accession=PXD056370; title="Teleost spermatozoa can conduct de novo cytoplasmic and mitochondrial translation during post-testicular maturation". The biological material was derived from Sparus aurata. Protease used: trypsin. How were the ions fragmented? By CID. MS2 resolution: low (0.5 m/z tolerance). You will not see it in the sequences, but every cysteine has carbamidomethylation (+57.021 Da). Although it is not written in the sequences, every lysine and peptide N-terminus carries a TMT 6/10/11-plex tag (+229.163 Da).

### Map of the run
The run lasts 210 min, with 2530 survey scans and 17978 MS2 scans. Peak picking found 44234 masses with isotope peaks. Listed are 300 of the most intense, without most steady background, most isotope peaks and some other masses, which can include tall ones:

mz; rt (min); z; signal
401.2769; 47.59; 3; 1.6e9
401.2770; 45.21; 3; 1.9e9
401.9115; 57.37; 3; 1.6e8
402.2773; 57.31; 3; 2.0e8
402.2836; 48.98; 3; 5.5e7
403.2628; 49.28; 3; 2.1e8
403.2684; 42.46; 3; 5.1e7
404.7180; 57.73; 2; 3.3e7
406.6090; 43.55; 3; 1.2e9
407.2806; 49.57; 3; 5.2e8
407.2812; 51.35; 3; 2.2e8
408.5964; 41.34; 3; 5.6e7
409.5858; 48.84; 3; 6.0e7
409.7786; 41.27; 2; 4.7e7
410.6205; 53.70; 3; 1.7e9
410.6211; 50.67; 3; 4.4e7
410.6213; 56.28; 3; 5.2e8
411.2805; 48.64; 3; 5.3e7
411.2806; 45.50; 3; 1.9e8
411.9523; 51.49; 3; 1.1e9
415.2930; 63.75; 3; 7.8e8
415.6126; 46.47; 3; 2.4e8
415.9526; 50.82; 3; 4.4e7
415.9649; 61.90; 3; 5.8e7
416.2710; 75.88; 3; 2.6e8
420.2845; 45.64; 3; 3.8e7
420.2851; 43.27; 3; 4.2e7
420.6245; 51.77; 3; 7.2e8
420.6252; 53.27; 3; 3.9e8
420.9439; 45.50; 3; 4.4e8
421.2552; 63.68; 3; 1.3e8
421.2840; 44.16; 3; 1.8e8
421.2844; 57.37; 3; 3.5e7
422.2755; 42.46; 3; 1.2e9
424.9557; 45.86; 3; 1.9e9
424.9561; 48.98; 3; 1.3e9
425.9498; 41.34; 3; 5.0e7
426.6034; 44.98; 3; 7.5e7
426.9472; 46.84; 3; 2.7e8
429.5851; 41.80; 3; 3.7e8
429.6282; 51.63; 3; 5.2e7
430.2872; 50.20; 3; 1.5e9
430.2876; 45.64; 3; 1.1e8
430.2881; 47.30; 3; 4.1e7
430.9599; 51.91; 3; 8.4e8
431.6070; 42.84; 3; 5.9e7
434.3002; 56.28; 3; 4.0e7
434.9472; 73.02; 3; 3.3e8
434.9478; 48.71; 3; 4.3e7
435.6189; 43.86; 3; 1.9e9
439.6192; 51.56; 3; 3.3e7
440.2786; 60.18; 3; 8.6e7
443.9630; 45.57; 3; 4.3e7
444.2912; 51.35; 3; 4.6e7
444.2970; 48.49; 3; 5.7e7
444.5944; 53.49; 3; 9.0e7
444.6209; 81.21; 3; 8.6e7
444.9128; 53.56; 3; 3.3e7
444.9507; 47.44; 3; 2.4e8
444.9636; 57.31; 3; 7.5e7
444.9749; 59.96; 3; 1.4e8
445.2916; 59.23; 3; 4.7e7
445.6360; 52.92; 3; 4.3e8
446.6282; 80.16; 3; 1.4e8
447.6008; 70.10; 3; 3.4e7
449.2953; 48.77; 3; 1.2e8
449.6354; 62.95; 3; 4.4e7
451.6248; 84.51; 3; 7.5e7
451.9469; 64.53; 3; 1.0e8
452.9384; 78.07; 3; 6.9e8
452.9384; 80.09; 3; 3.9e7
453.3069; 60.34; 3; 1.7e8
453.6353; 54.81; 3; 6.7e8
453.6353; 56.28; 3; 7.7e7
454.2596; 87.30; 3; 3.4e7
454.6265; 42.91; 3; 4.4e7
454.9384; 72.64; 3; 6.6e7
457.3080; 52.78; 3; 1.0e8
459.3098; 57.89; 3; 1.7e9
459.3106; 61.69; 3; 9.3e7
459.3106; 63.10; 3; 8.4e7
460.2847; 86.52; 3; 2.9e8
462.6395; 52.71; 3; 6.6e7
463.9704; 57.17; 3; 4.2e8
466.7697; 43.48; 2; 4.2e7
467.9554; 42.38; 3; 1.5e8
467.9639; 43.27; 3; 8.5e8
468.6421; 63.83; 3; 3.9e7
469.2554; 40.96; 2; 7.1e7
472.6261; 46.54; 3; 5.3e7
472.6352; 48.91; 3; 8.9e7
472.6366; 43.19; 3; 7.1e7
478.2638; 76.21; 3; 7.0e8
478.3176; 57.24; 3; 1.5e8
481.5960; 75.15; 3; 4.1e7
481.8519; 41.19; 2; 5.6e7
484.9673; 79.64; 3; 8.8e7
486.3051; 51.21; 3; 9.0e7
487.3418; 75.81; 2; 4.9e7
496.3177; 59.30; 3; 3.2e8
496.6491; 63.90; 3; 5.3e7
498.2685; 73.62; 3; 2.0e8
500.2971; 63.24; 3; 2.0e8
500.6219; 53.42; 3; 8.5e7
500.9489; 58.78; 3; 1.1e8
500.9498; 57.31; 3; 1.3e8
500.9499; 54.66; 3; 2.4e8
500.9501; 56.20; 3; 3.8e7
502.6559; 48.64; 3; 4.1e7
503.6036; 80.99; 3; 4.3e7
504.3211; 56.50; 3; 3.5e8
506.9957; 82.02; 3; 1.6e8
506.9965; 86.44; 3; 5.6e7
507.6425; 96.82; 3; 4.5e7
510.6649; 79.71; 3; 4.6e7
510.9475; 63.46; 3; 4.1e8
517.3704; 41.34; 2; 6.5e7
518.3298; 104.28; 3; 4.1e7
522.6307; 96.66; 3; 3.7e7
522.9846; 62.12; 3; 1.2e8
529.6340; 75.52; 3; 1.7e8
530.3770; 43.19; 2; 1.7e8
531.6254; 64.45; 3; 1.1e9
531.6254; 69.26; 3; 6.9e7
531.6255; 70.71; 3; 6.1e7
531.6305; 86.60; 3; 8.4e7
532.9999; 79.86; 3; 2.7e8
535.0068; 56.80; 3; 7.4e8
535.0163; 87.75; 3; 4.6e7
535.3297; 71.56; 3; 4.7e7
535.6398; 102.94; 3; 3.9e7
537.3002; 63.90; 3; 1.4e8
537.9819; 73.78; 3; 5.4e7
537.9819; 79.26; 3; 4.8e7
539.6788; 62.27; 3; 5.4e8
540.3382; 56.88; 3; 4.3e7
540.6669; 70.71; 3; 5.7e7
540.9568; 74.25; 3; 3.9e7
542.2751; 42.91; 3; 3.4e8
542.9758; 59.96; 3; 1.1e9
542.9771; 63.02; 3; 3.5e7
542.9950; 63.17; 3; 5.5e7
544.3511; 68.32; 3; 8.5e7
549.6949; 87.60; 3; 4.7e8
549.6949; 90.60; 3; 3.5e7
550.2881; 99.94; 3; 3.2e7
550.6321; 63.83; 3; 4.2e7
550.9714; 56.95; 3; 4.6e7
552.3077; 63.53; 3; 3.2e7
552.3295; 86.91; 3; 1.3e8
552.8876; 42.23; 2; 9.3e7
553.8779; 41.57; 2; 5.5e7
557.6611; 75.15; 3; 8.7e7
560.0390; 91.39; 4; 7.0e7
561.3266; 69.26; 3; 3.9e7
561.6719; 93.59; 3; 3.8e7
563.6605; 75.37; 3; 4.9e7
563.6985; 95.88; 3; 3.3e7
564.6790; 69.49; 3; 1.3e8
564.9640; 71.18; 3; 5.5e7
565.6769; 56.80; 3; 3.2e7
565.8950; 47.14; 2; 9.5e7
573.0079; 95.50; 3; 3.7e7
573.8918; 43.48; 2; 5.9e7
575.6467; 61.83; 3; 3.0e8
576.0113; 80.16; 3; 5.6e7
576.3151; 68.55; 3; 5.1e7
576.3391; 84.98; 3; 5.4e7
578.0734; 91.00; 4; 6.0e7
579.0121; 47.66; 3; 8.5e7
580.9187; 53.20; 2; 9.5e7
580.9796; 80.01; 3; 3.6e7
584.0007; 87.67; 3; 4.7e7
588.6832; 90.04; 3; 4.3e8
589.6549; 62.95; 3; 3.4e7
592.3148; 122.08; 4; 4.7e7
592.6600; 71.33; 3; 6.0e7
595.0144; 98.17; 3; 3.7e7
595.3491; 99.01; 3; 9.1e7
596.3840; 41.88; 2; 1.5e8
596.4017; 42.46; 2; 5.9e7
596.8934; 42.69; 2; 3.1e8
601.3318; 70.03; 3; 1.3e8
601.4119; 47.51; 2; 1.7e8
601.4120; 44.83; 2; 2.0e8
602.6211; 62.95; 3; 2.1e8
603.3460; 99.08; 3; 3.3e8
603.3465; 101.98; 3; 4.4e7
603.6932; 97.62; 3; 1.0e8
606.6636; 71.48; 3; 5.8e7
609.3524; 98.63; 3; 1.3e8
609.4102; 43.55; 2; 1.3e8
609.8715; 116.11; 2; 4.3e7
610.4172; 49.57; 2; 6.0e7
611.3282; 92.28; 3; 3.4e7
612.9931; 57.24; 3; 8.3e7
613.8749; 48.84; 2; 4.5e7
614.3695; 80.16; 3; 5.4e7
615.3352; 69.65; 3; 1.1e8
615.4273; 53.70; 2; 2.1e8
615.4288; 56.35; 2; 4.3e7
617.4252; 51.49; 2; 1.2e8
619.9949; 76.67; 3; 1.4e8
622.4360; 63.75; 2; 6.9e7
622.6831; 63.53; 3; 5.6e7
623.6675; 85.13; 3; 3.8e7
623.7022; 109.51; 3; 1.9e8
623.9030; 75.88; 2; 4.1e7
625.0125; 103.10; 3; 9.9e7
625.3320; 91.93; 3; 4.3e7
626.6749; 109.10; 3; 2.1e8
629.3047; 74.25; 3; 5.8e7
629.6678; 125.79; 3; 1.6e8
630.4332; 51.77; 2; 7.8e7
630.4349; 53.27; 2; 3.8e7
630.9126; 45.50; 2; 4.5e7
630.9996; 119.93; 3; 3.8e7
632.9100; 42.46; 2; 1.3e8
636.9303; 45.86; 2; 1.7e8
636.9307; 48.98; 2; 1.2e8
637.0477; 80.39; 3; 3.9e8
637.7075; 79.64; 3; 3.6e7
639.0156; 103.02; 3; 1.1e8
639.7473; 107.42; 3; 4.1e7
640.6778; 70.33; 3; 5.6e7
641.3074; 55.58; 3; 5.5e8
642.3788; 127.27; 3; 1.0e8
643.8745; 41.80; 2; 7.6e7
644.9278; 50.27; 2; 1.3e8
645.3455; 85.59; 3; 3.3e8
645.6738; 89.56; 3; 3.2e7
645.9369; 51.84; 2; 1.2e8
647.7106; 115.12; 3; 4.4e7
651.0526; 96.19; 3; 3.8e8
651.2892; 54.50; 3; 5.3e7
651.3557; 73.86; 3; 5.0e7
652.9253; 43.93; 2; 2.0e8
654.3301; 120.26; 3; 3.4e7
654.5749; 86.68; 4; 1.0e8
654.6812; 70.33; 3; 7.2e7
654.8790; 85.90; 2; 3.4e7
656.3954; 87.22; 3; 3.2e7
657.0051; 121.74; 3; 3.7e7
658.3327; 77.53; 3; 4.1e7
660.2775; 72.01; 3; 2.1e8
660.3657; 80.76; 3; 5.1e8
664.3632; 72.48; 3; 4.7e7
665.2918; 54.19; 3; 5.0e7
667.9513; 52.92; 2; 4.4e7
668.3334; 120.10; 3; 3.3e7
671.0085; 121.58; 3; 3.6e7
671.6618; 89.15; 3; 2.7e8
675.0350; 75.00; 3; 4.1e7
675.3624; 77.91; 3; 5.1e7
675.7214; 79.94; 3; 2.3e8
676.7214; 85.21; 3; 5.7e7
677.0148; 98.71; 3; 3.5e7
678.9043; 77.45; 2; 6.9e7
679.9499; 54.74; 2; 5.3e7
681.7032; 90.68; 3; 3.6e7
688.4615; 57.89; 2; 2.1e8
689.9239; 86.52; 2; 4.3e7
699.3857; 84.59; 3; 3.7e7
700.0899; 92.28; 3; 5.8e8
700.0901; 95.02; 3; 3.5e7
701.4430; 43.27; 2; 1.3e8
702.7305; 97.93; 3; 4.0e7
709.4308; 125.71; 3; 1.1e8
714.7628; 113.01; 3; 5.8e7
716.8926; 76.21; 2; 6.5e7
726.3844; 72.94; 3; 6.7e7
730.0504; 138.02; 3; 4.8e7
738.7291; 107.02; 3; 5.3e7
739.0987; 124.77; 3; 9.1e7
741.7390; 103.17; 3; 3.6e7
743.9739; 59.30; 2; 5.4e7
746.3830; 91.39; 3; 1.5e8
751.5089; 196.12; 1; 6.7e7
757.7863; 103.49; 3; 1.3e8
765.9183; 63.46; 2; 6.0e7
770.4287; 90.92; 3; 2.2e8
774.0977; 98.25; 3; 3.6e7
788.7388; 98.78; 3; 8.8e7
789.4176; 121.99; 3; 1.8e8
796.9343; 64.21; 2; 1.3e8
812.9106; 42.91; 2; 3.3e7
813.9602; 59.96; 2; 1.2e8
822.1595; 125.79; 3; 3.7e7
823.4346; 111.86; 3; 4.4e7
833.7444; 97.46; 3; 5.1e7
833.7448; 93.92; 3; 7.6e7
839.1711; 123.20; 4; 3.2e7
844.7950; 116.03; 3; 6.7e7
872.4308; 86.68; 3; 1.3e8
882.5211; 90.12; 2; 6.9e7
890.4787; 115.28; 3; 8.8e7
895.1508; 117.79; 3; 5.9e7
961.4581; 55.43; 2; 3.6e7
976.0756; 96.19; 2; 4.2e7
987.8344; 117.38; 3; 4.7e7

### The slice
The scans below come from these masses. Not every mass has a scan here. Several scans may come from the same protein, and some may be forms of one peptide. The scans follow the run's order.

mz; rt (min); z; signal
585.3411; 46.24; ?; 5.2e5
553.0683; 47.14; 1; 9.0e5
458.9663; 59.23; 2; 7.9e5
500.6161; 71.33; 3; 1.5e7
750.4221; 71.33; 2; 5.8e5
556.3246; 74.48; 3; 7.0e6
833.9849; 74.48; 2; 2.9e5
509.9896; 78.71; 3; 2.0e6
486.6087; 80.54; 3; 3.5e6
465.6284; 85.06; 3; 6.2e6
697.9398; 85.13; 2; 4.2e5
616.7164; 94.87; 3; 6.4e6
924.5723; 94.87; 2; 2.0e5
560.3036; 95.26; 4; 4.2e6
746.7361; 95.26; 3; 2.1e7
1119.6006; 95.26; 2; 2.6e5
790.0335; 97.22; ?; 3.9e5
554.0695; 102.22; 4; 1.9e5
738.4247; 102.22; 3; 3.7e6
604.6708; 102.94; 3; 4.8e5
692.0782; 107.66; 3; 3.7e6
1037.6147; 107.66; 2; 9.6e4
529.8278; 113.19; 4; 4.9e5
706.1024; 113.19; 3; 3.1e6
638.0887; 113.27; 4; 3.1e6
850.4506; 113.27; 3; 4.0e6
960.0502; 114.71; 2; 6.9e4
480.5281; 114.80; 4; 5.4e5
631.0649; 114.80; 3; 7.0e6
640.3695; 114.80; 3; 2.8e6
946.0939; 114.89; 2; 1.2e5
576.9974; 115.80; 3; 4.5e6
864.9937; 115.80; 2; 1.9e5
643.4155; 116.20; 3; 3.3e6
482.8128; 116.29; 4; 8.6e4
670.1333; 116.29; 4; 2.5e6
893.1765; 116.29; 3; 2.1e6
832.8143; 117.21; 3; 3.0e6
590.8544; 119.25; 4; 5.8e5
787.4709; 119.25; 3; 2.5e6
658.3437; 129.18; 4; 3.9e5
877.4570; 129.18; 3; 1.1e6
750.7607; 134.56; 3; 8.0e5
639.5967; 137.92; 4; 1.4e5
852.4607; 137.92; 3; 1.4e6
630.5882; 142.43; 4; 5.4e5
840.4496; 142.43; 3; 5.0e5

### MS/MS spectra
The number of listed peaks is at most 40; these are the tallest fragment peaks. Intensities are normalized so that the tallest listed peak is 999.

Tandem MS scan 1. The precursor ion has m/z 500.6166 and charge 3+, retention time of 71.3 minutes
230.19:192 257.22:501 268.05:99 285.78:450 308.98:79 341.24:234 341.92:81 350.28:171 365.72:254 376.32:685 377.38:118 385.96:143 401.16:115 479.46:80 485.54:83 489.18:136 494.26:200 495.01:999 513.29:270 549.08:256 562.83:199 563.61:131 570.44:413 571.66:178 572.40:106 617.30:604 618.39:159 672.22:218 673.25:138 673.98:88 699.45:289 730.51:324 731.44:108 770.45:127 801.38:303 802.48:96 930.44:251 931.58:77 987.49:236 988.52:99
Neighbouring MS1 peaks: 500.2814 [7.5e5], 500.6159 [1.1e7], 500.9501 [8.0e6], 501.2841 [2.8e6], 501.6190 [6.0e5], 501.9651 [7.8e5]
Likeliest peptide: MQQLAEGHK - 0.99
Assigned peaks:
y1 376.32
y2 513.29
y2(2+) 257.22
y3(2+) 285.78
y4 699.45
y4(2+) 350.28
y5 770.45
y5(2+) 385.96
b2 489.18
b3 617.30
b3(2+) 308.98
b4 730.51
b4(2+) 365.72
b5 801.38
b5(2+) 401.16
b6 930.44
b7 987.49
b7(2+) 494.26
b8(2+) 562.83
y3 or y8(2+) 570.44
y1 isotope 377.38
b3 isotope 618.39
b4 isotope 731.44
b5 isotope 802.48
b6 isotope 931.58
b7 isotope 988.52

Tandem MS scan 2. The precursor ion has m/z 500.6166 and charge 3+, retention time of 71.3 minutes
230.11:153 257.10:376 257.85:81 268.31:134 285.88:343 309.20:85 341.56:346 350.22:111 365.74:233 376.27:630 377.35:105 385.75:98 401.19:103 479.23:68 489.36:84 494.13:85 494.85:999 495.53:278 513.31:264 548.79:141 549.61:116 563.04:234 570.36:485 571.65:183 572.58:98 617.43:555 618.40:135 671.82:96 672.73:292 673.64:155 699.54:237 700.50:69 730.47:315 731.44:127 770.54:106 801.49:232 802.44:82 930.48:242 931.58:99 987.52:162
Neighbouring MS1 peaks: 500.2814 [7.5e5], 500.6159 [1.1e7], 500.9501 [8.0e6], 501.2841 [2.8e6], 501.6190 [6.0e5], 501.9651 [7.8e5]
The same precursor as scan 1 and at about the same time. Recurring here: that scan's b8(2+), y1, y2, y3(2+), y4, y4(2+), y5 and y5(2+).
Likeliest peptide: MQQLAEGHK - 0.99
Assigned peaks:
y1 376.27
y2 513.31
y3 570.36
y3(2+) 285.88
y4 699.54
y4(2+) 350.22
y5 770.54
y5(2+) 385.75
b2 489.36
b3 617.43
b4 730.47
b4(2+) 365.74
b5 801.49
b5(2+) 401.19
b6 930.48
b7 987.52
b7(2+) 494.13
b8(2+) 563.04
y1 isotope 377.35
b3 isotope 618.40
y4 isotope 700.50
b4 isotope 731.44
b5 isotope 802.44
b6 isotope 931.58

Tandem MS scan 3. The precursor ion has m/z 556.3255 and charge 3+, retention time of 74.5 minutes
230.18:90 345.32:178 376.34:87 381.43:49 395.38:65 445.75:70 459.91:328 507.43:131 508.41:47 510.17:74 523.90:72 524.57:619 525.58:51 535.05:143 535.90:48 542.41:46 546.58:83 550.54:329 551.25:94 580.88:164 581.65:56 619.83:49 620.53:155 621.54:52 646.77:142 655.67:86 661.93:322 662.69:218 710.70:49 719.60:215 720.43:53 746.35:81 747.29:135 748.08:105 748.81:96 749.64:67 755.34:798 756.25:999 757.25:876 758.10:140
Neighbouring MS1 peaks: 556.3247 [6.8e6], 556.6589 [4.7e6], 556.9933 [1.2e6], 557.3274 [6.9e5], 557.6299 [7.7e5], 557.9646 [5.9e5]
Likeliest peptide: DSKEEIMK - 0.99
Assigned peaks:
y1 376.34
y2 507.43
y3 620.53
y7(2+) 661.93
b1 345.32
b3(2+) 395.38
b4(2+) 459.91
b5(2+) 524.57
b6(2+) 580.88
b7(2+) 646.77
precursor-18(3+) 550.54
y2 isotope 508.41
y3 isotope 621.54

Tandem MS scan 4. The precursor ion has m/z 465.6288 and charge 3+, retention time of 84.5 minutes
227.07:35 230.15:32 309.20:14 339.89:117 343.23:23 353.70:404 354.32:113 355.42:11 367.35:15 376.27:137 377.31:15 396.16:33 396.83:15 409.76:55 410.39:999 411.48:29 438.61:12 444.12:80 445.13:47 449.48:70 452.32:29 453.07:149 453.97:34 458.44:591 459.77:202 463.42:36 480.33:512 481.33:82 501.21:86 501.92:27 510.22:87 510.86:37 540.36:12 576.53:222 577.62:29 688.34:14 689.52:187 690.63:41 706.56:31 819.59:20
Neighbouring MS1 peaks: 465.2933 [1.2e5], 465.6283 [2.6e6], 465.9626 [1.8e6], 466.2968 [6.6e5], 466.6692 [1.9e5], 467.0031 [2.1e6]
Likeliest peptide: IHPELLSK - 0.95
Assigned peaks:
y1 376.27
y2 463.42
y3 576.53
y4 689.52
y5(2+) 409.76
y6(2+) 458.44
b1 343.23
b2 480.33
b4 706.56
b4(2+) 353.70
b5 819.59
b7(2+) 510.22
y6-18(2+) 449.48
b7-18(2+) 501.21
a2 452.32
precursor-18(3+) 459.77
y1 isotope 377.31
b2 isotope 481.33
y3 isotope 577.62
y4 isotope 690.63

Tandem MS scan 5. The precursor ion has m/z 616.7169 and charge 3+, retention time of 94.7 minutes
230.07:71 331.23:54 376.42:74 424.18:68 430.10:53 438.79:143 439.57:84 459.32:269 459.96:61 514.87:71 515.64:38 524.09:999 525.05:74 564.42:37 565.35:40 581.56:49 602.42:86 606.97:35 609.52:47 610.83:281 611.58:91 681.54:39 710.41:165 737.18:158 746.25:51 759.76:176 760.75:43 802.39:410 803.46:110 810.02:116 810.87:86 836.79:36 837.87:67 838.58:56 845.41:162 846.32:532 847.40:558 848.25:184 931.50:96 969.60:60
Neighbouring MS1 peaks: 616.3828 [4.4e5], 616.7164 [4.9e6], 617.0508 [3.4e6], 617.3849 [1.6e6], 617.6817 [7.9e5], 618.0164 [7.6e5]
Likeliest peptide: TVGSLDEALKK - 0.99
Assigned peaks:
y1 376.42
y3 846.32
y5(2+) 524.09
y6(2+) 581.56
y8(2+) 681.54
y9(2+) 710.41
y10(2+) 759.76
b1 331.23
b2 430.10
b6 802.39
b7 931.50
b10(2+) 737.18
y5-18(2+) 514.87
a3 or y4(2+) 459.32
precursor-18(3+) 610.83
b6 isotope 803.46

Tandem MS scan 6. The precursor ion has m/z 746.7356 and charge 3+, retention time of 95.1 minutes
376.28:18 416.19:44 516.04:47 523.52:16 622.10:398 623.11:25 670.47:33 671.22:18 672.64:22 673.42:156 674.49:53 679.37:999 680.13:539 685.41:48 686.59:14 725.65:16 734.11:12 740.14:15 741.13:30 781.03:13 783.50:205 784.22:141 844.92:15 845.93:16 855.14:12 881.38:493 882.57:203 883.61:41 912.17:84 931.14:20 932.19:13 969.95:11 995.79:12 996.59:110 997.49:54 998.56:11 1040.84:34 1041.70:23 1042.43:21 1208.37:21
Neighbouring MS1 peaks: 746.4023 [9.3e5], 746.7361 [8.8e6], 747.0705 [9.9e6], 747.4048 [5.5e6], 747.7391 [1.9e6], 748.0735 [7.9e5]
Likeliest peptide: ADAADKPDDPNFFK - 0.99
Assigned peaks:
y3 670.47
y4 784.22
y5 881.38
y6 996.59
y8 1208.37
y9(2+) 783.50
y12(2+) 912.17
b2 416.19
b5 673.42
b6(2+) 516.04
b8(2+) 622.10
b9(2+) 679.37
b5 isotope 674.49
y5 isotope 882.57
y6 isotope 997.49

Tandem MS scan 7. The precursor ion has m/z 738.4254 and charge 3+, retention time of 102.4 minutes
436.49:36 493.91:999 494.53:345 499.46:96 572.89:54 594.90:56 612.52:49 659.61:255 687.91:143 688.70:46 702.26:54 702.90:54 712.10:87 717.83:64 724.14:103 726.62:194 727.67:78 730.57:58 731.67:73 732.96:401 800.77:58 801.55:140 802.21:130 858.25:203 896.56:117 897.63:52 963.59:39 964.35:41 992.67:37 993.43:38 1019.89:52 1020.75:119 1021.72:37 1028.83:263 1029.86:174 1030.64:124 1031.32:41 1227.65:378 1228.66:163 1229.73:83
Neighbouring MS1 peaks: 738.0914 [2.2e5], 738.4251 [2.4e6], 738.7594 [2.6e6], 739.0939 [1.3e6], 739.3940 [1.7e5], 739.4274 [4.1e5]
Likeliest peptide: GNKLDTTEGINLPNLR - 0.99
Assigned peaks:
y4 499.46
y5 612.52
y6 726.62
y8 896.56
y11 1227.65
y15(2+) 964.35
b4(2+) 436.49
b5(2+) 493.91
b7(2+) 594.90
b8(2+) 659.61
b9(2+) 687.91
b11(2+) 801.55
b12(2+) 858.25
b14(2+) 963.59
a3 730.57
y6 isotope 727.67
y8 isotope 897.63
y11 isotope 1228.66

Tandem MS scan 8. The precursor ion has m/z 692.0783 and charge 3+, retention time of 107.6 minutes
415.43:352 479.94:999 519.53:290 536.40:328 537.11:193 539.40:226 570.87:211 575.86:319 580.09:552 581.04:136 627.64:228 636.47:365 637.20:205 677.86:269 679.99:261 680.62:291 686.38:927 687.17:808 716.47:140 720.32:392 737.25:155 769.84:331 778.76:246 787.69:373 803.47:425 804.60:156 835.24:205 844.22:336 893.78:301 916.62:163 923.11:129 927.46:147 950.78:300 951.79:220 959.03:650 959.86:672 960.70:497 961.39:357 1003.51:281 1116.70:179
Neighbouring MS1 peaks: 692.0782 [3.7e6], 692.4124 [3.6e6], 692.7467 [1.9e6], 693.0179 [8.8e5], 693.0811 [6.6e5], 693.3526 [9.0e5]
Likeliest peptide: LKEELSISNTLVNR - 0.99
Assigned peaks:
y6 716.47
y7 803.47
y8 916.62
y9 1003.51
y10 1116.70
b3(2+) 415.43
b4(2+) 479.94
b5(2+) 536.40
b6(2+) 580.09
b7(2+) 636.47
b8(2+) 679.99
b9(2+) 737.25
b10(2+) 787.69
b11(2+) 844.22
b12(2+) 893.78
b13(2+) 950.78
b7-18(2+) 627.64
b10-18(2+) 778.76
b11-18(2+) 835.24
precursor-18(3+) 686.38
y7 isotope 804.60

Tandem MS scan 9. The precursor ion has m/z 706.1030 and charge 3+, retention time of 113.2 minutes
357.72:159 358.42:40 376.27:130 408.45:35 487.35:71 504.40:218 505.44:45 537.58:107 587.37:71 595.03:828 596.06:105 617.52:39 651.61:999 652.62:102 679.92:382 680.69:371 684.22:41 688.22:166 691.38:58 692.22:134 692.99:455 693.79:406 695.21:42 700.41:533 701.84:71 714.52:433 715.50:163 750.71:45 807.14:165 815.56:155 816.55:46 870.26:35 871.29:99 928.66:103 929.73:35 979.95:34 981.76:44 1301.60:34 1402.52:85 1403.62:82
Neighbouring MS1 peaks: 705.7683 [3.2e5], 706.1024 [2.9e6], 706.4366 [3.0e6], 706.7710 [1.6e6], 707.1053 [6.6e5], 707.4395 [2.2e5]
Likeliest peptide: KPIFEDLTPIQK - 0.99
Assigned peaks:
y1 376.27
y2 504.40
y3 617.52
y4 714.52
y4(2+) 357.72
y5 815.56
y5(2+) 408.45
y6 928.66
b5(2+) 537.58
b6(2+) 595.03
b7(2+) 651.61
b8(2+) 701.84
b9(2+) 750.71
b10(2+) 807.14
b11(2+) 871.29
y2-17 487.35
b8-18(2+) 692.99
precursor-18(3+) 700.41
y2 isotope 505.44
y4 isotope 715.50
y5 isotope 816.55
y6 isotope 929.73

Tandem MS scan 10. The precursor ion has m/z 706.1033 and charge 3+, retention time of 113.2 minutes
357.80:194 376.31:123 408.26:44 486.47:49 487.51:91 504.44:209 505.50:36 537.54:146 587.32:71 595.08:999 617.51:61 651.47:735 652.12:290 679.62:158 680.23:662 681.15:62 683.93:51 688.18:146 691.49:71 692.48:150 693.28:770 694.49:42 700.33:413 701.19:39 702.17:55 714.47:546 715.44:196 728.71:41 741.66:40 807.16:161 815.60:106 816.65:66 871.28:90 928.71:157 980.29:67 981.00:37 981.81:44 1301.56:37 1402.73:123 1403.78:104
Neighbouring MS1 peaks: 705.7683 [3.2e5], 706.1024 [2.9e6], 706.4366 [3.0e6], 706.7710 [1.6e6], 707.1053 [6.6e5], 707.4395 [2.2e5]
Same precursor as scan 9 and at about the same time. The peaks in common include scan 9's y1, y2, y3, y4, y4(2+), y5, y5(2+) and y6.
Likeliest peptide: KPIFEDLTPIQK - 0.99
Assigned peaks:
y1 376.31
y2 504.44
y3 617.51
y4 714.47
y4(2+) 357.80
y5 815.60
y5(2+) 408.26
y6 928.71
b5(2+) 537.54
b6(2+) 595.08
b7(2+) 651.47
b8 1402.73
b8(2+) 702.17
b10(2+) 807.16
b11(2+) 871.28
y2-18 486.47
b8-18(2+) 693.28
b9-18(2+) 741.66
precursor-18(3+) 700.33
y2 isotope 505.50
y4 isotope 715.44
y5 isotope 816.65
b8 isotope 1403.78

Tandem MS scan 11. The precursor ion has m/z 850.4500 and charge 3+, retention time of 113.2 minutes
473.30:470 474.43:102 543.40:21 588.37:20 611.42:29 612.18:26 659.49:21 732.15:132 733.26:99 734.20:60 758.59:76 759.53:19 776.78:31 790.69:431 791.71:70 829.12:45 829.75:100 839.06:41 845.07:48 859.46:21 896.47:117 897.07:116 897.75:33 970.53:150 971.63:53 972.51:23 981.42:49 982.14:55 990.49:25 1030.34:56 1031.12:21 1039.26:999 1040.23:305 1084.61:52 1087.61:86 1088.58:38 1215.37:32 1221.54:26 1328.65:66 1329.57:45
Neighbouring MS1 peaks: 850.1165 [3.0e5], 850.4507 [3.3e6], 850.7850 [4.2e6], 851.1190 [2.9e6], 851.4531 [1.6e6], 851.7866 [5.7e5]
Likeliest peptide: CVGIAEIDGAIHNPDGIDPK - 0.99
Assigned peaks:
y2 473.30
y3 588.37
y5 758.59
y7 970.53
y8 1084.61
y9 1221.54
y9(2+) 611.42
y12(2+) 732.15
b6 859.46
b8 1087.61
b11 1328.65
b13(2+) 790.69
b14(2+) 839.06
b15(2+) 896.47
b17(2+) 981.42
b18(2+) 1039.26
y2 isotope 474.43
y5 isotope 759.53
y7 isotope 971.63
b8 isotope 1088.58
b11 isotope 1329.57

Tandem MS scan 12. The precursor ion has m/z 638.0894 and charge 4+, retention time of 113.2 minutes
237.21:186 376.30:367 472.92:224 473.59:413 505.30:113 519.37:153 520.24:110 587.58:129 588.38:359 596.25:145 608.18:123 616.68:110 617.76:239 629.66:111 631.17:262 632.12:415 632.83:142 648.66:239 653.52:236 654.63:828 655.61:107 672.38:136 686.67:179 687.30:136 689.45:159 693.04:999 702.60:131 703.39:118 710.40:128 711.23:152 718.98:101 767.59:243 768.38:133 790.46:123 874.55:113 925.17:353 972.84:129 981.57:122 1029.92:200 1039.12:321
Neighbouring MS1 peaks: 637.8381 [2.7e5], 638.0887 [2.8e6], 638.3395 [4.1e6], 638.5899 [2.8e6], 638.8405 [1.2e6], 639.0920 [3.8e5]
Same neutral mass as scan 11, at another charge and at about the same time. Shared peaks include that scan's b13(2+), b17(2+), b18(2+), y2 and y3.
Likeliest peptide: CVGIAEIDGAIHNPDGIDPK - 0.90
Assigned peaks:
y1 376.30
y2 473.59
y2(2+) 237.21
y3 588.38
y16(3+) 631.17
b13(2+) 790.46
b16(2+) 925.17
b17(2+) 981.57
b18(2+) 1039.12

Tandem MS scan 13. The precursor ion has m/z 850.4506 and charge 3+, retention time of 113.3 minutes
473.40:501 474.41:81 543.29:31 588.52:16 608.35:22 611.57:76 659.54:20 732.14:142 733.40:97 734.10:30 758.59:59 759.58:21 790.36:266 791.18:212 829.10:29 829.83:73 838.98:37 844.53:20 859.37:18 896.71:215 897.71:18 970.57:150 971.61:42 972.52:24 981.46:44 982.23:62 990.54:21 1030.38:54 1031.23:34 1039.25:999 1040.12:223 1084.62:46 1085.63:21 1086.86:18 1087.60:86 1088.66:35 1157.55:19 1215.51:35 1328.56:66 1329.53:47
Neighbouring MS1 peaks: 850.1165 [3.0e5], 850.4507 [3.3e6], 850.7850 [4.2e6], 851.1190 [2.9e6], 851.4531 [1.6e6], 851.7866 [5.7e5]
The same neutral mass as scan 12, at another charge and at about the same time. Shared peaks include that scan's b13(2+), b17(2+), b18(2+) and y2.
Likeliest peptide: CVGIAEIDGAIHNPDGIDPK - 0.99
Assigned peaks:
y2 473.40
y5 758.59
y7 970.57
y8 1084.62
y9(2+) 611.57
y12(2+) 732.14
b10 1215.51
b10(2+) 608.35
b12(2+) 733.40
b13(2+) 790.36
b14(2+) 838.98
b15(2+) 896.71
b17(2+) 981.46
b18(2+) 1039.25
b8 or b19(2+) 1087.60
precursor-18(3+) 844.53
y2 isotope 474.41
y5 isotope 759.58
y7 isotope 971.61
y8 isotope 1085.63

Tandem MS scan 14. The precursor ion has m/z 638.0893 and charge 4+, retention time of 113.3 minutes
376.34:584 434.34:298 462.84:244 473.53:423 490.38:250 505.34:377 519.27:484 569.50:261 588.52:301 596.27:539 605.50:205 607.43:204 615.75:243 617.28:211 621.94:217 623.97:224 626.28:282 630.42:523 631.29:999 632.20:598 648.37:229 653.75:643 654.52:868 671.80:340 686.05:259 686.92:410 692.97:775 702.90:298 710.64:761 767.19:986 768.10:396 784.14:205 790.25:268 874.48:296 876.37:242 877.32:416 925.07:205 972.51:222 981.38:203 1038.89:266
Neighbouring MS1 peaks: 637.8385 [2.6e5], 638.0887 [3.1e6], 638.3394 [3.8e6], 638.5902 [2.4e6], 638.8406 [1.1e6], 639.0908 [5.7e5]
The same precursor as scan 12 and at about the same time. The peaks in common include scan 12's b16(2+), y1, y2, y3 and y16(3+).
Likeliest peptide: CVGIAEIDGAIHNPDGIDPK - 0.90
Assigned peaks:
y1 376.34
y2 473.53
y3 588.52
y16(3+) 631.29
b16(2+) 925.07
b7 or b17-18(2+) 972.51

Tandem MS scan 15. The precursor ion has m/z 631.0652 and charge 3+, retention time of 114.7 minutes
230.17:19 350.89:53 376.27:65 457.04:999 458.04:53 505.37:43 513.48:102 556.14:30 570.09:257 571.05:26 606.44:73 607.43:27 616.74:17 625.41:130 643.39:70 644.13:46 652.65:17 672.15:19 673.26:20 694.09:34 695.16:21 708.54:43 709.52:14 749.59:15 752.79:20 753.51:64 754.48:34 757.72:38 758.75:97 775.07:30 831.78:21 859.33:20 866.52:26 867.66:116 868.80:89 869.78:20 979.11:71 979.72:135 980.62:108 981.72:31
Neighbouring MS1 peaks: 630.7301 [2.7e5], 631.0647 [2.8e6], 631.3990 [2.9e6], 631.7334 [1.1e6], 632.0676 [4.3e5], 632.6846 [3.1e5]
Likeliest peptide: LKPDLLFTEK - 0.99
Assigned peaks:
y1 376.27
y2 505.37
y3 606.44
y4 753.51
y5 866.52
y6 979.72
y9(2+) 775.07
b2(2+) 350.89
b4(2+) 457.04
b5(2+) 513.48
b6(2+) 570.09
b7(2+) 643.39
b8(2+) 694.09
b9(2+) 758.75
precursor-18(3+) 625.41
y3 isotope 607.43
y4 isotope 754.48
y6 isotope 980.62

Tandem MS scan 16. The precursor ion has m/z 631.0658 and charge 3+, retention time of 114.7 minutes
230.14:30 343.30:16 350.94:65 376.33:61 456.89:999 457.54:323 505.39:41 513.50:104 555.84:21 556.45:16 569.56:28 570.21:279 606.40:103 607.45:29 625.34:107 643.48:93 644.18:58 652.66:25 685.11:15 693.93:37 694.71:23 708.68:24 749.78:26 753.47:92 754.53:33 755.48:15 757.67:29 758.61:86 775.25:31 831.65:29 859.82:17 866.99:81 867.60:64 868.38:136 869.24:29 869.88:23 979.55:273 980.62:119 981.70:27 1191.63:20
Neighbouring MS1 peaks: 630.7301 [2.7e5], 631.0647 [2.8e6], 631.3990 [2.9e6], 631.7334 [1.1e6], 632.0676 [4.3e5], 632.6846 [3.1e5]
The same precursor as scan 15 and at about the same time. Shared peaks include that scan's b8(2+), b9(2+), y1, y2, y3, y4, y6 and y9(2+).
Likeliest peptide: LKPDLLFTEK - 0.99
Assigned peaks:
y1 376.33
y2 505.39
y3 606.40
y4 753.47
y6 979.55
y8 1191.63
y9(2+) 775.25
b1 343.30
b2(2+) 350.94
b4(2+) 456.89
b5(2+) 513.50
b6(2+) 570.21
b7(2+) 643.48
b8(2+) 693.93
b9(2+) 758.61
precursor-18(3+) 625.34
y3 isotope 607.45
y4 isotope 754.53
y6 isotope 980.62

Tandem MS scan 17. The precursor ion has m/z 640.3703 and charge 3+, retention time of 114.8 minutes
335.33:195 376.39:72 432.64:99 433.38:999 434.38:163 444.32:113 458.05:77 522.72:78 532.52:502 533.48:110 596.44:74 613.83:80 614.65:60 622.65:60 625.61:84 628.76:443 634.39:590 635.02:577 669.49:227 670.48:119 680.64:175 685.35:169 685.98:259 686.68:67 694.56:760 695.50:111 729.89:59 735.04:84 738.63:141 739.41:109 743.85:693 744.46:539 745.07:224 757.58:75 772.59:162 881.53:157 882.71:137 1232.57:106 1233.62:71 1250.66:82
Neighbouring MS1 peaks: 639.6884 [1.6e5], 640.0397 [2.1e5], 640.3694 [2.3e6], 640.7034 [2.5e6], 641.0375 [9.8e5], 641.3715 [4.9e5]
Likeliest peptide: VDLLSFTGSTHVGK - 0.99
Assigned peaks:
y1 376.39
y2 433.38
y3 532.52
y4 669.49
y4(2+) 335.33
y7(2+) 458.05
y10(2+) 625.61
y12(2+) 738.63
b2 444.32
b5 757.58
b10 1250.66
b11(2+) 694.56
b12(2+) 743.85
b13(2+) 772.59
b8-18(2+) 522.72
b11-18(2+) 685.35
b12-18(2+) 735.04
precursor-18(3+) 634.39
y2 isotope 434.38
y3 isotope 533.48

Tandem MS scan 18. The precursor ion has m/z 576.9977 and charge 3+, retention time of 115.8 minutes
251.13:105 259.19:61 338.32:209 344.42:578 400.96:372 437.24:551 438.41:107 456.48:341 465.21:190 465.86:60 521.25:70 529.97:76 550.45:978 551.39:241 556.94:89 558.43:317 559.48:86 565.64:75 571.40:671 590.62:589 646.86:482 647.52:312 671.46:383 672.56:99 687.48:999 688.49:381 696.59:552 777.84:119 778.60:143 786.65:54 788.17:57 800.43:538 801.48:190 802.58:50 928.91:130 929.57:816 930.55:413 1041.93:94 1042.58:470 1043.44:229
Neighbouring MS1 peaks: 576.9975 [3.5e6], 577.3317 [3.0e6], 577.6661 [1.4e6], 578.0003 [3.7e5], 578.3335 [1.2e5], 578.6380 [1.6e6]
Likeliest peptide: LTNLEELHLVYR - 0.99
Assigned peaks:
y2 338.32
y3 437.24
y4 550.45
y5 687.48
y5(2+) 344.42
y6(2+) 400.96
y8(2+) 529.97
b3 558.43
b4 671.46
b7 1042.58
b8(2+) 590.62
b9(2+) 646.86
b10(2+) 696.59
b11(2+) 777.84
b6-18(2+) or y7-18(2+) 456.48
y7(2+) or b6(2+) 465.21
y6 or b5 800.43
y7 or b6 929.57
precursor-18(3+) 571.40
y3 isotope 438.41
y4 isotope 551.39
b3 isotope 559.48
b4 isotope 672.56
y5 isotope 688.49
b7 isotope 1043.44

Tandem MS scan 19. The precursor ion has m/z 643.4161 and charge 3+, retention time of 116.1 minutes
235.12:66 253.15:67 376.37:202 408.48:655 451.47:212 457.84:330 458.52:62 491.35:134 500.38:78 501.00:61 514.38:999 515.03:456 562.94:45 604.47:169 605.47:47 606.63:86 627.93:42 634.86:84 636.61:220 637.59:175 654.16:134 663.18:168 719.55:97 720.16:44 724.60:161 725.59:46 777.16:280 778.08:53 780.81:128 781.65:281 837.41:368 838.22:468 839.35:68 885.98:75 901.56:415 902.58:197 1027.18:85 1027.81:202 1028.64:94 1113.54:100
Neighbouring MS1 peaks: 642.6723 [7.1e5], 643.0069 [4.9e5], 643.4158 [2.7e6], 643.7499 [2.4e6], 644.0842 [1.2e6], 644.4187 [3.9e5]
Likeliest peptide: KIDVIPSIIDK - 0.99
Assigned peaks:
y1 376.37
y2 491.35
y3 604.47
y6 901.56
y6(2+) 451.47
b3(2+) 408.48
b4(2+) 457.84
b5 1027.81
b5(2+) 514.38
b6(2+) 562.94
b7(2+) 606.63
b8(2+) 663.18
b9(2+) 719.55
b10(2+) 777.16
b8-18(2+) 654.16
y3 isotope 605.47
y6 isotope 902.58
b5 isotope 1028.64

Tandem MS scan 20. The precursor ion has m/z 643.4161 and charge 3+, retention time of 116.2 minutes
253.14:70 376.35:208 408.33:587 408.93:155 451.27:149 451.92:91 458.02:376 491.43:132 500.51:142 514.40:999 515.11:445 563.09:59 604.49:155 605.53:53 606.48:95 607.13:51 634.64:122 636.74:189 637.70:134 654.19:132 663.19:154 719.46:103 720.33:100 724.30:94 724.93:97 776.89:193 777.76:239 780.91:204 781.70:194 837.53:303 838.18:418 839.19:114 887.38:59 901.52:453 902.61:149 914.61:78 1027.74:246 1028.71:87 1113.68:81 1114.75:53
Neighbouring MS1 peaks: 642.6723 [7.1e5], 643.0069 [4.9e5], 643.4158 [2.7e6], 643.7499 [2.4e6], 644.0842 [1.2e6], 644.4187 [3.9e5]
Same precursor as scan 19 and at about the same time. The peaks in common include scan 19's b8(2+), b9(2+), b10(2+), y1, y2, y3, y6 and y6(2+).
Likeliest peptide: KIDVIPSIIDK - 0.99
Assigned peaks:
y1 376.35
y2 491.43
y3 604.49
y6 901.52
y6(2+) 451.27
y8 1113.68
b3(2+) 408.33
b4 914.61
b4(2+) 458.02
b5 1027.74
b5(2+) 514.40
b6(2+) 563.09
b7(2+) 606.48
b8(2+) 663.19
b9(2+) 719.46
b10(2+) 776.89
b8-18(2+) 654.19
y3 isotope 605.53
y6 isotope 902.61
b5 isotope 1028.71
y8 isotope 1114.75

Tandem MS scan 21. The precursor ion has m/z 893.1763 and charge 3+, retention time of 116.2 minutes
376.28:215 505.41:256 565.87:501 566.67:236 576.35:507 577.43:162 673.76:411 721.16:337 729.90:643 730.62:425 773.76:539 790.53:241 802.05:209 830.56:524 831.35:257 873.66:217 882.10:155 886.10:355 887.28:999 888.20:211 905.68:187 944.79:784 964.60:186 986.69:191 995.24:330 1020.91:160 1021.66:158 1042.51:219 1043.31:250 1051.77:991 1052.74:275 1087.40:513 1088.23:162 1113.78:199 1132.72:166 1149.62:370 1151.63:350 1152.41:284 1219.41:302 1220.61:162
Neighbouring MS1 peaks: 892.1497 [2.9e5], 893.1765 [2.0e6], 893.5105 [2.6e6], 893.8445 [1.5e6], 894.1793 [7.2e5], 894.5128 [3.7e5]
Likeliest peptide: KLEVSDNTISGGLDTLAEK - 0.99
Assigned peaks:
y1 376.28
y2 505.41
y3 576.35
y5 790.53
y6 905.68
y9 1132.72
b6(2+) 565.87
b8(2+) 673.76
b9(2+) 729.90
b10(2+) 773.76
b11(2+) 802.05
b12(2+) 830.56
b14(2+) 944.79
b15(2+) 995.24
b16(2+) 1051.77
b17(2+) 1087.40
b18(2+) 1151.63
b6-17 1113.78
b9-18(2+) 721.16
b16-18(2+) 1042.51
y3 isotope 577.43

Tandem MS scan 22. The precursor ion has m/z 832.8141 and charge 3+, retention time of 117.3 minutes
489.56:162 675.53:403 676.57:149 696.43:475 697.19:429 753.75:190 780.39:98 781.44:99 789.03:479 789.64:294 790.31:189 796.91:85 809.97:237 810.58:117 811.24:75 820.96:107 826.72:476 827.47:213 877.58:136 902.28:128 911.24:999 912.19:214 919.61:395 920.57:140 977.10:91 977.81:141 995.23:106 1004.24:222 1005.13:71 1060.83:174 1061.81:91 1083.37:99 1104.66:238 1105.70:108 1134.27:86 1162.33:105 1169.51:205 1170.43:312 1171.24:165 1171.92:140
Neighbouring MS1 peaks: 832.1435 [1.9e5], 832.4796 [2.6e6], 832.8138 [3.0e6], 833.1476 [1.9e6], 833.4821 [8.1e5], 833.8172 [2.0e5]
Likeliest peptide: TLVNFDKDNISDSVLK via the M+1 peak - 0.99
Assigned peaks:
y2 489.56
y4 675.53
y6 877.58
y8 1104.66
y10(2+) 789.03
y13(2+) 977.10
y15(2+) 1083.37
b6 919.61
b8(2+) 696.43
b9(2+) 753.75
b10(2+) 809.97
b12(2+) 911.24
b14(2+) 1004.24
b15(2+) 1060.83
b12-18(2+) 902.28
b14-18(2+) 995.23
precursor-18(3+) 826.72
y4 isotope 676.57
b6 isotope 920.57
y8 isotope 1105.70

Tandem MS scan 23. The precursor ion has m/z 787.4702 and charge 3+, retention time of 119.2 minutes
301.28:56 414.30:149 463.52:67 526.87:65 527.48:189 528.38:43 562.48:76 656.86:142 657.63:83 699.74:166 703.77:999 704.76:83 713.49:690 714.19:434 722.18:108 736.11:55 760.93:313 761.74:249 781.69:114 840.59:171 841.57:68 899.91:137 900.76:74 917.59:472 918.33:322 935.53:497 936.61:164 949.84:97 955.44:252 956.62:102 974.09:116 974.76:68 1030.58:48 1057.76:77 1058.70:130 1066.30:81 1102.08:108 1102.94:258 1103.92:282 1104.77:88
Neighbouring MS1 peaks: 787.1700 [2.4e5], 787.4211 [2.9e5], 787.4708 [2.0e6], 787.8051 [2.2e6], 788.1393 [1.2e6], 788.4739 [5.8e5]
Likeliest peptide: ALLPTDDKIPFEVSK - 0.99
Assigned peaks:
y3 562.48
y6 935.53
y8(2+) 703.77
y9(2+) 760.93
y12(2+) 917.59
y13(2+) 974.09
b1 301.28
b2 414.30
b3 527.48
b6 840.59
b7 955.44
b8(2+) 656.86
b9(2+) 713.49
b12(2+) 899.91
b13(2+) 949.84
precursor-18(3+) 781.69
b3 isotope 528.38
b6 isotope 841.57
y6 isotope 936.61
b7 isotope 956.62

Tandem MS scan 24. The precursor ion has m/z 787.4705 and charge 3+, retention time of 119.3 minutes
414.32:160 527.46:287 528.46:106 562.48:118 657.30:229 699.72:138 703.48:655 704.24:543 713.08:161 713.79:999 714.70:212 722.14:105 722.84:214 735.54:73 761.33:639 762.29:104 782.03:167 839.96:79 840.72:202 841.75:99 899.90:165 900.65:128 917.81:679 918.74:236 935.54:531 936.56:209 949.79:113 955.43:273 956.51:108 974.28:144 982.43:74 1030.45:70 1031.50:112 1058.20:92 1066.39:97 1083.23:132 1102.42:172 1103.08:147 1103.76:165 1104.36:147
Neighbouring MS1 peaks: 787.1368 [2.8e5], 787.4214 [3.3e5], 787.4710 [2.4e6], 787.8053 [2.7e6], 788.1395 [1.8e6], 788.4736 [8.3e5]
The same precursor as scan 23 and at about the same time. Recurring here: that scan's b12(2+), b13(2+), y3, y6, y8(2+), y9(2+), y12(2+) and y13(2+).
Likeliest peptide: ALLPTDDKIPFEVSK - 0.99
Assigned peaks:
y3 562.48
y6 935.54
y8(2+) 703.48
y9(2+) 761.33
y12(2+) 917.81
y13(2+) 974.28
b2 414.32
b3 527.46
b6 840.72
b7 955.43
b8(2+) 657.30
b9(2+) 713.79
b12(2+) 899.90
b13(2+) 949.79
b3 isotope 528.46
b6 isotope 841.75
y6 isotope 936.56
b7 isotope 956.51

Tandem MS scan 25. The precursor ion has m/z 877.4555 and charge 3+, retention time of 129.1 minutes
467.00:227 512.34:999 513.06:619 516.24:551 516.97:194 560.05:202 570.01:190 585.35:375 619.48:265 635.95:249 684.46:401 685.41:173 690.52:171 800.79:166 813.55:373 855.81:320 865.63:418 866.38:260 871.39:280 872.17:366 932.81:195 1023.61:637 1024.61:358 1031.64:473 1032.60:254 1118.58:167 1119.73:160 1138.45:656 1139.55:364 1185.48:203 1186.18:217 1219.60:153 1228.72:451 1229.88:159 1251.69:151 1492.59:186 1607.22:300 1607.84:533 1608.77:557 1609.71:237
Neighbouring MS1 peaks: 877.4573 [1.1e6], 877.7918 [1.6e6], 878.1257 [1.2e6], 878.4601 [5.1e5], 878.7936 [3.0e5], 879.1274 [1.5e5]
Likeliest peptide: YLLAQNVSTCIDPLEVCLHR - 0.99
Assigned peaks:
y4 585.35
y5 684.46
y6 813.55
y8 1023.61
y8(2+) 512.34
y9 1138.45
y9(2+) 570.01
y10 1251.69
y13(2+) 800.79
b3 619.48
b4 690.52
b6(2+) 467.00
b7 1031.64
b8 1118.58
b8(2+) 560.05
b12 1607.84
b19(2+) 1228.72
b19-18(2+) or b9 1219.60
y5 isotope 685.41
y8 isotope 1024.61
b7 isotope 1032.60
y9 isotope 1139.55
b12 isotope 1608.77

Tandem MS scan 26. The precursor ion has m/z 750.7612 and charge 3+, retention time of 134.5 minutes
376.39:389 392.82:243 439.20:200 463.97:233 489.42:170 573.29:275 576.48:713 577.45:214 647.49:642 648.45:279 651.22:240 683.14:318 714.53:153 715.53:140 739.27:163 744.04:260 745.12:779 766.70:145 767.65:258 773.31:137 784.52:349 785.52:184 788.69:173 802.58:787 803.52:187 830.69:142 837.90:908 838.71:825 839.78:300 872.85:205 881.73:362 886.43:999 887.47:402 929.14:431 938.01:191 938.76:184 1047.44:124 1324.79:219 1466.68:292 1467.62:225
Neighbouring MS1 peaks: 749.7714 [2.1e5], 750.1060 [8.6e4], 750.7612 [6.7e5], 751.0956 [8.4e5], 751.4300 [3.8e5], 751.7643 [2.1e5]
Likeliest peptide: DLDEALPLLDAAHASLK - 0.99
Assigned peaks:
y1 376.39
y2 489.42
y3 576.48
y4 647.49
y5 784.52
y5(2+) 392.82
y7(2+) 463.97
y11(2+) 683.14
y12(2+) 739.27
b3 573.29
b5 773.31
b6 886.43
b10 1324.79
b12 1466.68
b13(2+) 802.58
b14(2+) 837.90
b15(2+) 881.73
b16(2+) 938.01
y5-17 767.65
y14-18(2+) 830.69
b16-18(2+) 929.14
precursor-18(3+) 745.12
y3 isotope 577.45
y4 isotope 648.45
y5 isotope 785.52
b6 isotope 887.47
b12 isotope 1467.62

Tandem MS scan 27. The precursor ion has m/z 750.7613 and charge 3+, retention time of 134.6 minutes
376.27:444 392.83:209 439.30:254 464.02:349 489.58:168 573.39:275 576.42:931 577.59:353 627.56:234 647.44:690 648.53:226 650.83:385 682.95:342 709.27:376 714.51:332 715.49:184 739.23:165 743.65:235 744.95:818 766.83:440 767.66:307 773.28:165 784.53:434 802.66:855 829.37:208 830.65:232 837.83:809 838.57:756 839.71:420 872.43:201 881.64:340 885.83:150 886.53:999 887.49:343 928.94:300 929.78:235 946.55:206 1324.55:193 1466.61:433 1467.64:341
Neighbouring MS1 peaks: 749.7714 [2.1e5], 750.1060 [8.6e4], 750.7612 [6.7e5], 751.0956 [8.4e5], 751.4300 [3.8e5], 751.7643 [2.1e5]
Same precursor as scan 26 and at about the same time. The peaks in common include scan 26's y2, y3, y4, y5, y5(2+), y7(2+), y11(2+) and y12(2+).
Likeliest peptide: DLDEALPLLDAAHASLK - 0.99
Assigned peaks:
y1 376.27
y2 489.58
y3 576.42
y4 647.44
y5 784.53
y5(2+) 392.83
y7(2+) 464.02
y11(2+) 682.95
y12(2+) 739.23
b3 573.39
b5 773.28
b6 886.53
b13(2+) 802.66
b14(2+) 837.83
b15(2+) 881.64
y14-18(2+) 830.65
b15-18(2+) 872.43
b14-18(2+) or b14-17(2+) 829.37
precursor-18(3+) 744.95
y3 isotope 577.59
y4 isotope 648.53
b6 isotope 887.49

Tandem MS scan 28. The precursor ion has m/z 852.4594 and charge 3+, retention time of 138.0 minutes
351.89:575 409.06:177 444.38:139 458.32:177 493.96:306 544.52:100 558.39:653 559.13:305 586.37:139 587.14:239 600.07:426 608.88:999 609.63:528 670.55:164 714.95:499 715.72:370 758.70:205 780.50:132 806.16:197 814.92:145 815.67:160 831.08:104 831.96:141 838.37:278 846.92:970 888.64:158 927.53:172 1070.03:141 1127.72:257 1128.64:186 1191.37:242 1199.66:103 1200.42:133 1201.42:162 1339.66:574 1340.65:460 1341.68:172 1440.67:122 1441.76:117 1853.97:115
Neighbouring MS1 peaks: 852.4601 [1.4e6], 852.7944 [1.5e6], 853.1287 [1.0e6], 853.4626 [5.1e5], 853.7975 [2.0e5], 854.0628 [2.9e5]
Likeliest peptide: KDNVAETPDSLFSYLIER - 0.99
Assigned peaks:
y6 780.50
y7 927.53
y9 1127.72
y11 1339.66
y11(2+) 670.55
y12 1440.67
y16 1853.97
b2(2+) 351.89
b3(2+) 409.06
b4(2+) 458.32
b5(2+) 493.96
b6(2+) 558.39
b7(2+) 608.88
b9(2+) 714.95
b10(2+) 758.70
b11(2+) 814.92
b12(2+) 888.64
b15(2+) 1070.03
b17(2+) 1191.37
b7-17 1199.66
b11-18(2+) 806.16
y9 isotope 1128.64
y11 isotope 1340.65
y12 isotope 1441.76

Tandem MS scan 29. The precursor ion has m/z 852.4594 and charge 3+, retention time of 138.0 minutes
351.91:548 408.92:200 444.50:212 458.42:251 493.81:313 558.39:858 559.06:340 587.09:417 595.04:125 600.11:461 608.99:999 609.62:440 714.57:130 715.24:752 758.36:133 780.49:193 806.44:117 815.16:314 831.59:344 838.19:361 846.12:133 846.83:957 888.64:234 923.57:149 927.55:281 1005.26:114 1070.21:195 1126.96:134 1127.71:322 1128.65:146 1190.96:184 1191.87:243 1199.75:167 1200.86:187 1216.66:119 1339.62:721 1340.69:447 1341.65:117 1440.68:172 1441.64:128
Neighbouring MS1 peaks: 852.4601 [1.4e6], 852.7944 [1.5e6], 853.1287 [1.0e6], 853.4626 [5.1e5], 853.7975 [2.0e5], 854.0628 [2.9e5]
The same precursor as scan 28 and at about the same time. Recurring here: that scan's b12(2+), b15(2+), b17(2+), y6, y7, y9, y11 and y12.
Likeliest peptide: KDNVAETPDSLFSYLIER - 0.99
Assigned peaks:
y6 780.49
y7 927.55
y9 1127.71
y11 1339.62
y12 1440.68
b2(2+) 351.91
b3(2+) 408.92
b4(2+) 458.42
b5(2+) 493.81
b6(2+) 558.39
b7 1216.66
b7(2+) 608.99
b9(2+) 715.24
b10(2+) 758.36
b11(2+) 815.16
b12(2+) 888.64
b15(2+) 1070.21
b16(2+) 1126.96
b17(2+) 1190.96
b7-17 1199.75
b11-17(2+) or b11-18(2+) 806.44
precursor-18(3+) 846.83
y9 isotope 1128.65
y11 isotope 1340.69
y12 isotope 1441.64

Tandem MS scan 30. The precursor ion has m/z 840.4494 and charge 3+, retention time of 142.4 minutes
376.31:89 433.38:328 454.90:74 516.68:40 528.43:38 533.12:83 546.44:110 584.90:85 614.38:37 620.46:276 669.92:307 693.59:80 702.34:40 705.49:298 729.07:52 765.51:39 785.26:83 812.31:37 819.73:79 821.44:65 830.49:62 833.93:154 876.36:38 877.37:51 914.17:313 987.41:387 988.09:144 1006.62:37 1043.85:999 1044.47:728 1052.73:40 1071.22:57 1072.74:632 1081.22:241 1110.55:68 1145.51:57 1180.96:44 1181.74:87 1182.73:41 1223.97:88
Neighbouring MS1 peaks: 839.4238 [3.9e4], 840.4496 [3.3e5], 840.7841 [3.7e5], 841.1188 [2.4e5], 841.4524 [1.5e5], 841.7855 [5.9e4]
Likeliest peptide: VMTEHDLLAVACEQFLGK - 0.99
Assigned peaks:
y1 376.31
y2 433.38
y3 546.44
y4 693.59
y5 821.44
y7 1110.55
y8 1181.74
b8(2+) 584.90
b9(2+) 620.46
b10(2+) 669.92
b11(2+) 705.49
b12(2+) 785.26
b14(2+) 914.17
b15(2+) 987.41
b16(2+) 1043.85
b17(2+) 1072.74
y8 isotope 1182.73

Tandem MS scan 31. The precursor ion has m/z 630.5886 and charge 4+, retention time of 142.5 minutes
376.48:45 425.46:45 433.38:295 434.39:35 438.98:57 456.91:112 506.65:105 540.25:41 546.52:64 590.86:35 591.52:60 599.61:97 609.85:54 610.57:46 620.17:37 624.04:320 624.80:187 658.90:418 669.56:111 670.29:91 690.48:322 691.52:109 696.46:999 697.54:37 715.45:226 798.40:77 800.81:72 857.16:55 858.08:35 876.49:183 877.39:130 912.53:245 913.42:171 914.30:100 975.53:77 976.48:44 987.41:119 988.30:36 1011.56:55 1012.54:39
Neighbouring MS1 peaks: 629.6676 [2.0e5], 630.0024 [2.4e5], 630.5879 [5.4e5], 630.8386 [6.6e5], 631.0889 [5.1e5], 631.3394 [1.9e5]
The same neutral mass as scan 30, in a different charge state and at about the same time. The peaks in common include that scan's b10(2+), b15(2+), y1, y2 and y3.
Likeliest peptide: VMTEHDLLAVACEQFLGK - 0.90
Assigned peaks:
y1 376.48
y2 433.38
y3 546.52
y8(2+) 591.52
b4 690.48
b10(2+) 670.29
b15(2+) 987.41
b11-18(2+) 696.46
y2 isotope 434.39
b4 isotope 691.52

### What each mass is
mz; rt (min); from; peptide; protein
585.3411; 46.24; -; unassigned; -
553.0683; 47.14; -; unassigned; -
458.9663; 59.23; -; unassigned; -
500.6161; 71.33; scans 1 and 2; MQQLAEGHK; FLOT2
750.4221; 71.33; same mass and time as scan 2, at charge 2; MQQLAEGHK; FLOT2
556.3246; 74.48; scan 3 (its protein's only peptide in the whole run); DSKEEIMK; Centrin 4 (A0A671V7Y4) (rests on one peptide)
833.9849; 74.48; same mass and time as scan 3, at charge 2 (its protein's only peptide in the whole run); DSKEEIMK; Centrin 4 (A0A671V7Y4) (rests on one peptide)
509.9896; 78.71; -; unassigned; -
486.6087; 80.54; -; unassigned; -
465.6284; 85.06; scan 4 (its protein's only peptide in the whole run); IHPELLSK; MACROH2A2 (rests on one peptide)
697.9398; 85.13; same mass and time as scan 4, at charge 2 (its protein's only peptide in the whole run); IHPELLSK; MACROH2A2 (rests on one peptide)
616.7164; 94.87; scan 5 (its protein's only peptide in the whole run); TVGSLDEALKK; PTGR1 (rests on one peptide)
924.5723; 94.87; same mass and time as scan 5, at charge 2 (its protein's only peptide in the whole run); TVGSLDEALKK; PTGR1 (rests on one peptide)
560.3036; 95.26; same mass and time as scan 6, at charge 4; ADAADKPDDPNFFK; GLUD2
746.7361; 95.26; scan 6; ADAADKPDDPNFFK; GLUD2
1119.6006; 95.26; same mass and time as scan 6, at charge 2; ADAADKPDDPNFFK; GLUD2
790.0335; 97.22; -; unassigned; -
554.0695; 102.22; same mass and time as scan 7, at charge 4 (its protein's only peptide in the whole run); GNKLDTTEGINLPNLR; lrrc23 (rests on one peptide)
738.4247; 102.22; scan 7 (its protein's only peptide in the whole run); GNKLDTTEGINLPNLR; lrrc23 (rests on one peptide)
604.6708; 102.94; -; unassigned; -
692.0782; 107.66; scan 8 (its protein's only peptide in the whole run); LKEELSISNTLVNR; KIF9 (rests on one peptide)
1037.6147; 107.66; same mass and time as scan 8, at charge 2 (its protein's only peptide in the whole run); LKEELSISNTLVNR; KIF9 (rests on one peptide)
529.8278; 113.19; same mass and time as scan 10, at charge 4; KPIFEDLTPIQK; TCTE1
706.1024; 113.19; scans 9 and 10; KPIFEDLTPIQK; TCTE1
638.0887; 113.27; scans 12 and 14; CVGIAEIDGAIHNPDGIDPK; GLUD2
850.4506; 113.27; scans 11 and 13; CVGIAEIDGAIHNPDGIDPK; GLUD2
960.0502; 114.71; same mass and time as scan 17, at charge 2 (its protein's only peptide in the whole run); VDLLSFTGSTHVGK; ALDH7A1 (rests on one peptide)
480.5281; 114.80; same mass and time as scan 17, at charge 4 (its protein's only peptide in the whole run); VDLLSFTGSTHVGK; ALDH7A1 (rests on one peptide)
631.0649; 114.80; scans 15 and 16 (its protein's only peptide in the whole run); LKPDLLFTEK; CCT3 (rests on one peptide)
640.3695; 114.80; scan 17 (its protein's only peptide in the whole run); VDLLSFTGSTHVGK; ALDH7A1 (rests on one peptide)
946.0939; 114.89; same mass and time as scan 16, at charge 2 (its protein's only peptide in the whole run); LKPDLLFTEK; CCT3 (rests on one peptide)
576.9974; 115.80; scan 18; LTNLEELHLVYR; TCTE1
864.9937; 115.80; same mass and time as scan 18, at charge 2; LTNLEELHLVYR; TCTE1
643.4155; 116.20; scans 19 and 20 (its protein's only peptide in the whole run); KIDVIPSIIDK; ARMC3 (rests on one peptide)
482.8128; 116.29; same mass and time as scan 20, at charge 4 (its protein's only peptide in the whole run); KIDVIPSIIDK; ARMC3 (rests on one peptide)
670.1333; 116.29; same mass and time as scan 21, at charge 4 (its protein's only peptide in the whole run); KLEVSDNTISGGLDTLAEK; Acidic leucine-rich nuclear phosphoprotein 32 family member (A0A671V0R0) (rests on one peptide)
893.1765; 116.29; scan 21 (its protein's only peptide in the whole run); KLEVSDNTISGGLDTLAEK; Acidic leucine-rich nuclear phosphoprotein 32 family member (A0A671V0R0) (rests on one peptide)
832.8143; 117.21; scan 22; TLVNFDKDNISDSVLK via the M+1 peak; DNAH2
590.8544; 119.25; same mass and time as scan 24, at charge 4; ALLPTDDKIPFEVSK; DNAH1
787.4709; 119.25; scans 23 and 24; ALLPTDDKIPFEVSK; DNAH1
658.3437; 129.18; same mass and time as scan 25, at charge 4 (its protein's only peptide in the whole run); YLLAQNVSTCIDPLEVCLHR; BLMH (rests on one peptide)
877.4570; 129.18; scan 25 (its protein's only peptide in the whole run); YLLAQNVSTCIDPLEVCLHR; BLMH (rests on one peptide)
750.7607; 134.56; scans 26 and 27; DLDEALPLLDAAHASLK; DNAH1
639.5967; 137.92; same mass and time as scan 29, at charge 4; KDNVAETPDSLFSYLIER; DNAH2
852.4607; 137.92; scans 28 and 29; KDNVAETPDSLFSYLIER; DNAH2
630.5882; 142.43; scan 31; VMTEHDLLAVACEQFLGK; FLOT2
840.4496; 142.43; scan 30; VMTEHDLLAVACEQFLGK; FLOT2

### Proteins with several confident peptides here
- Scans 1, 2, 30 and 31: 2 peptides of Flotillin (FLOT2, A0A671UHA0). These scans cover residues 77-94 and 297-305 of its 428 residues.
- Scans 6, 11, 12, 13 and 14: 2 peptides of glutamate dehydrogenase [NAD(P)(+)] (GLUD2, A0A671YX47). These scans cover residues 39-52 and 311-330 of its 542 residues.
- Scans 9, 10 and 18: 2 peptides of T-complex-associated-testis-expressed 1 (TCTE1, A0A671UEV4). These scans cover residues 54-65 and 197-208 of its 437 residues.
- Scans 22, 28 and 29: 2 peptides of Dynein axonemal heavy chain 2 (DNAH2, A0A671XQT1). These scans cover residues 2670-2687 and 2961-2976 of its 4223 residues.
- Scans 23, 24, 26 and 27: 2 peptides of Dynein axonemal heavy chain 1 (DNAH1, A0A671TK84). These scans cover residues 72-86 and 2647-2663 of its 3997 residues.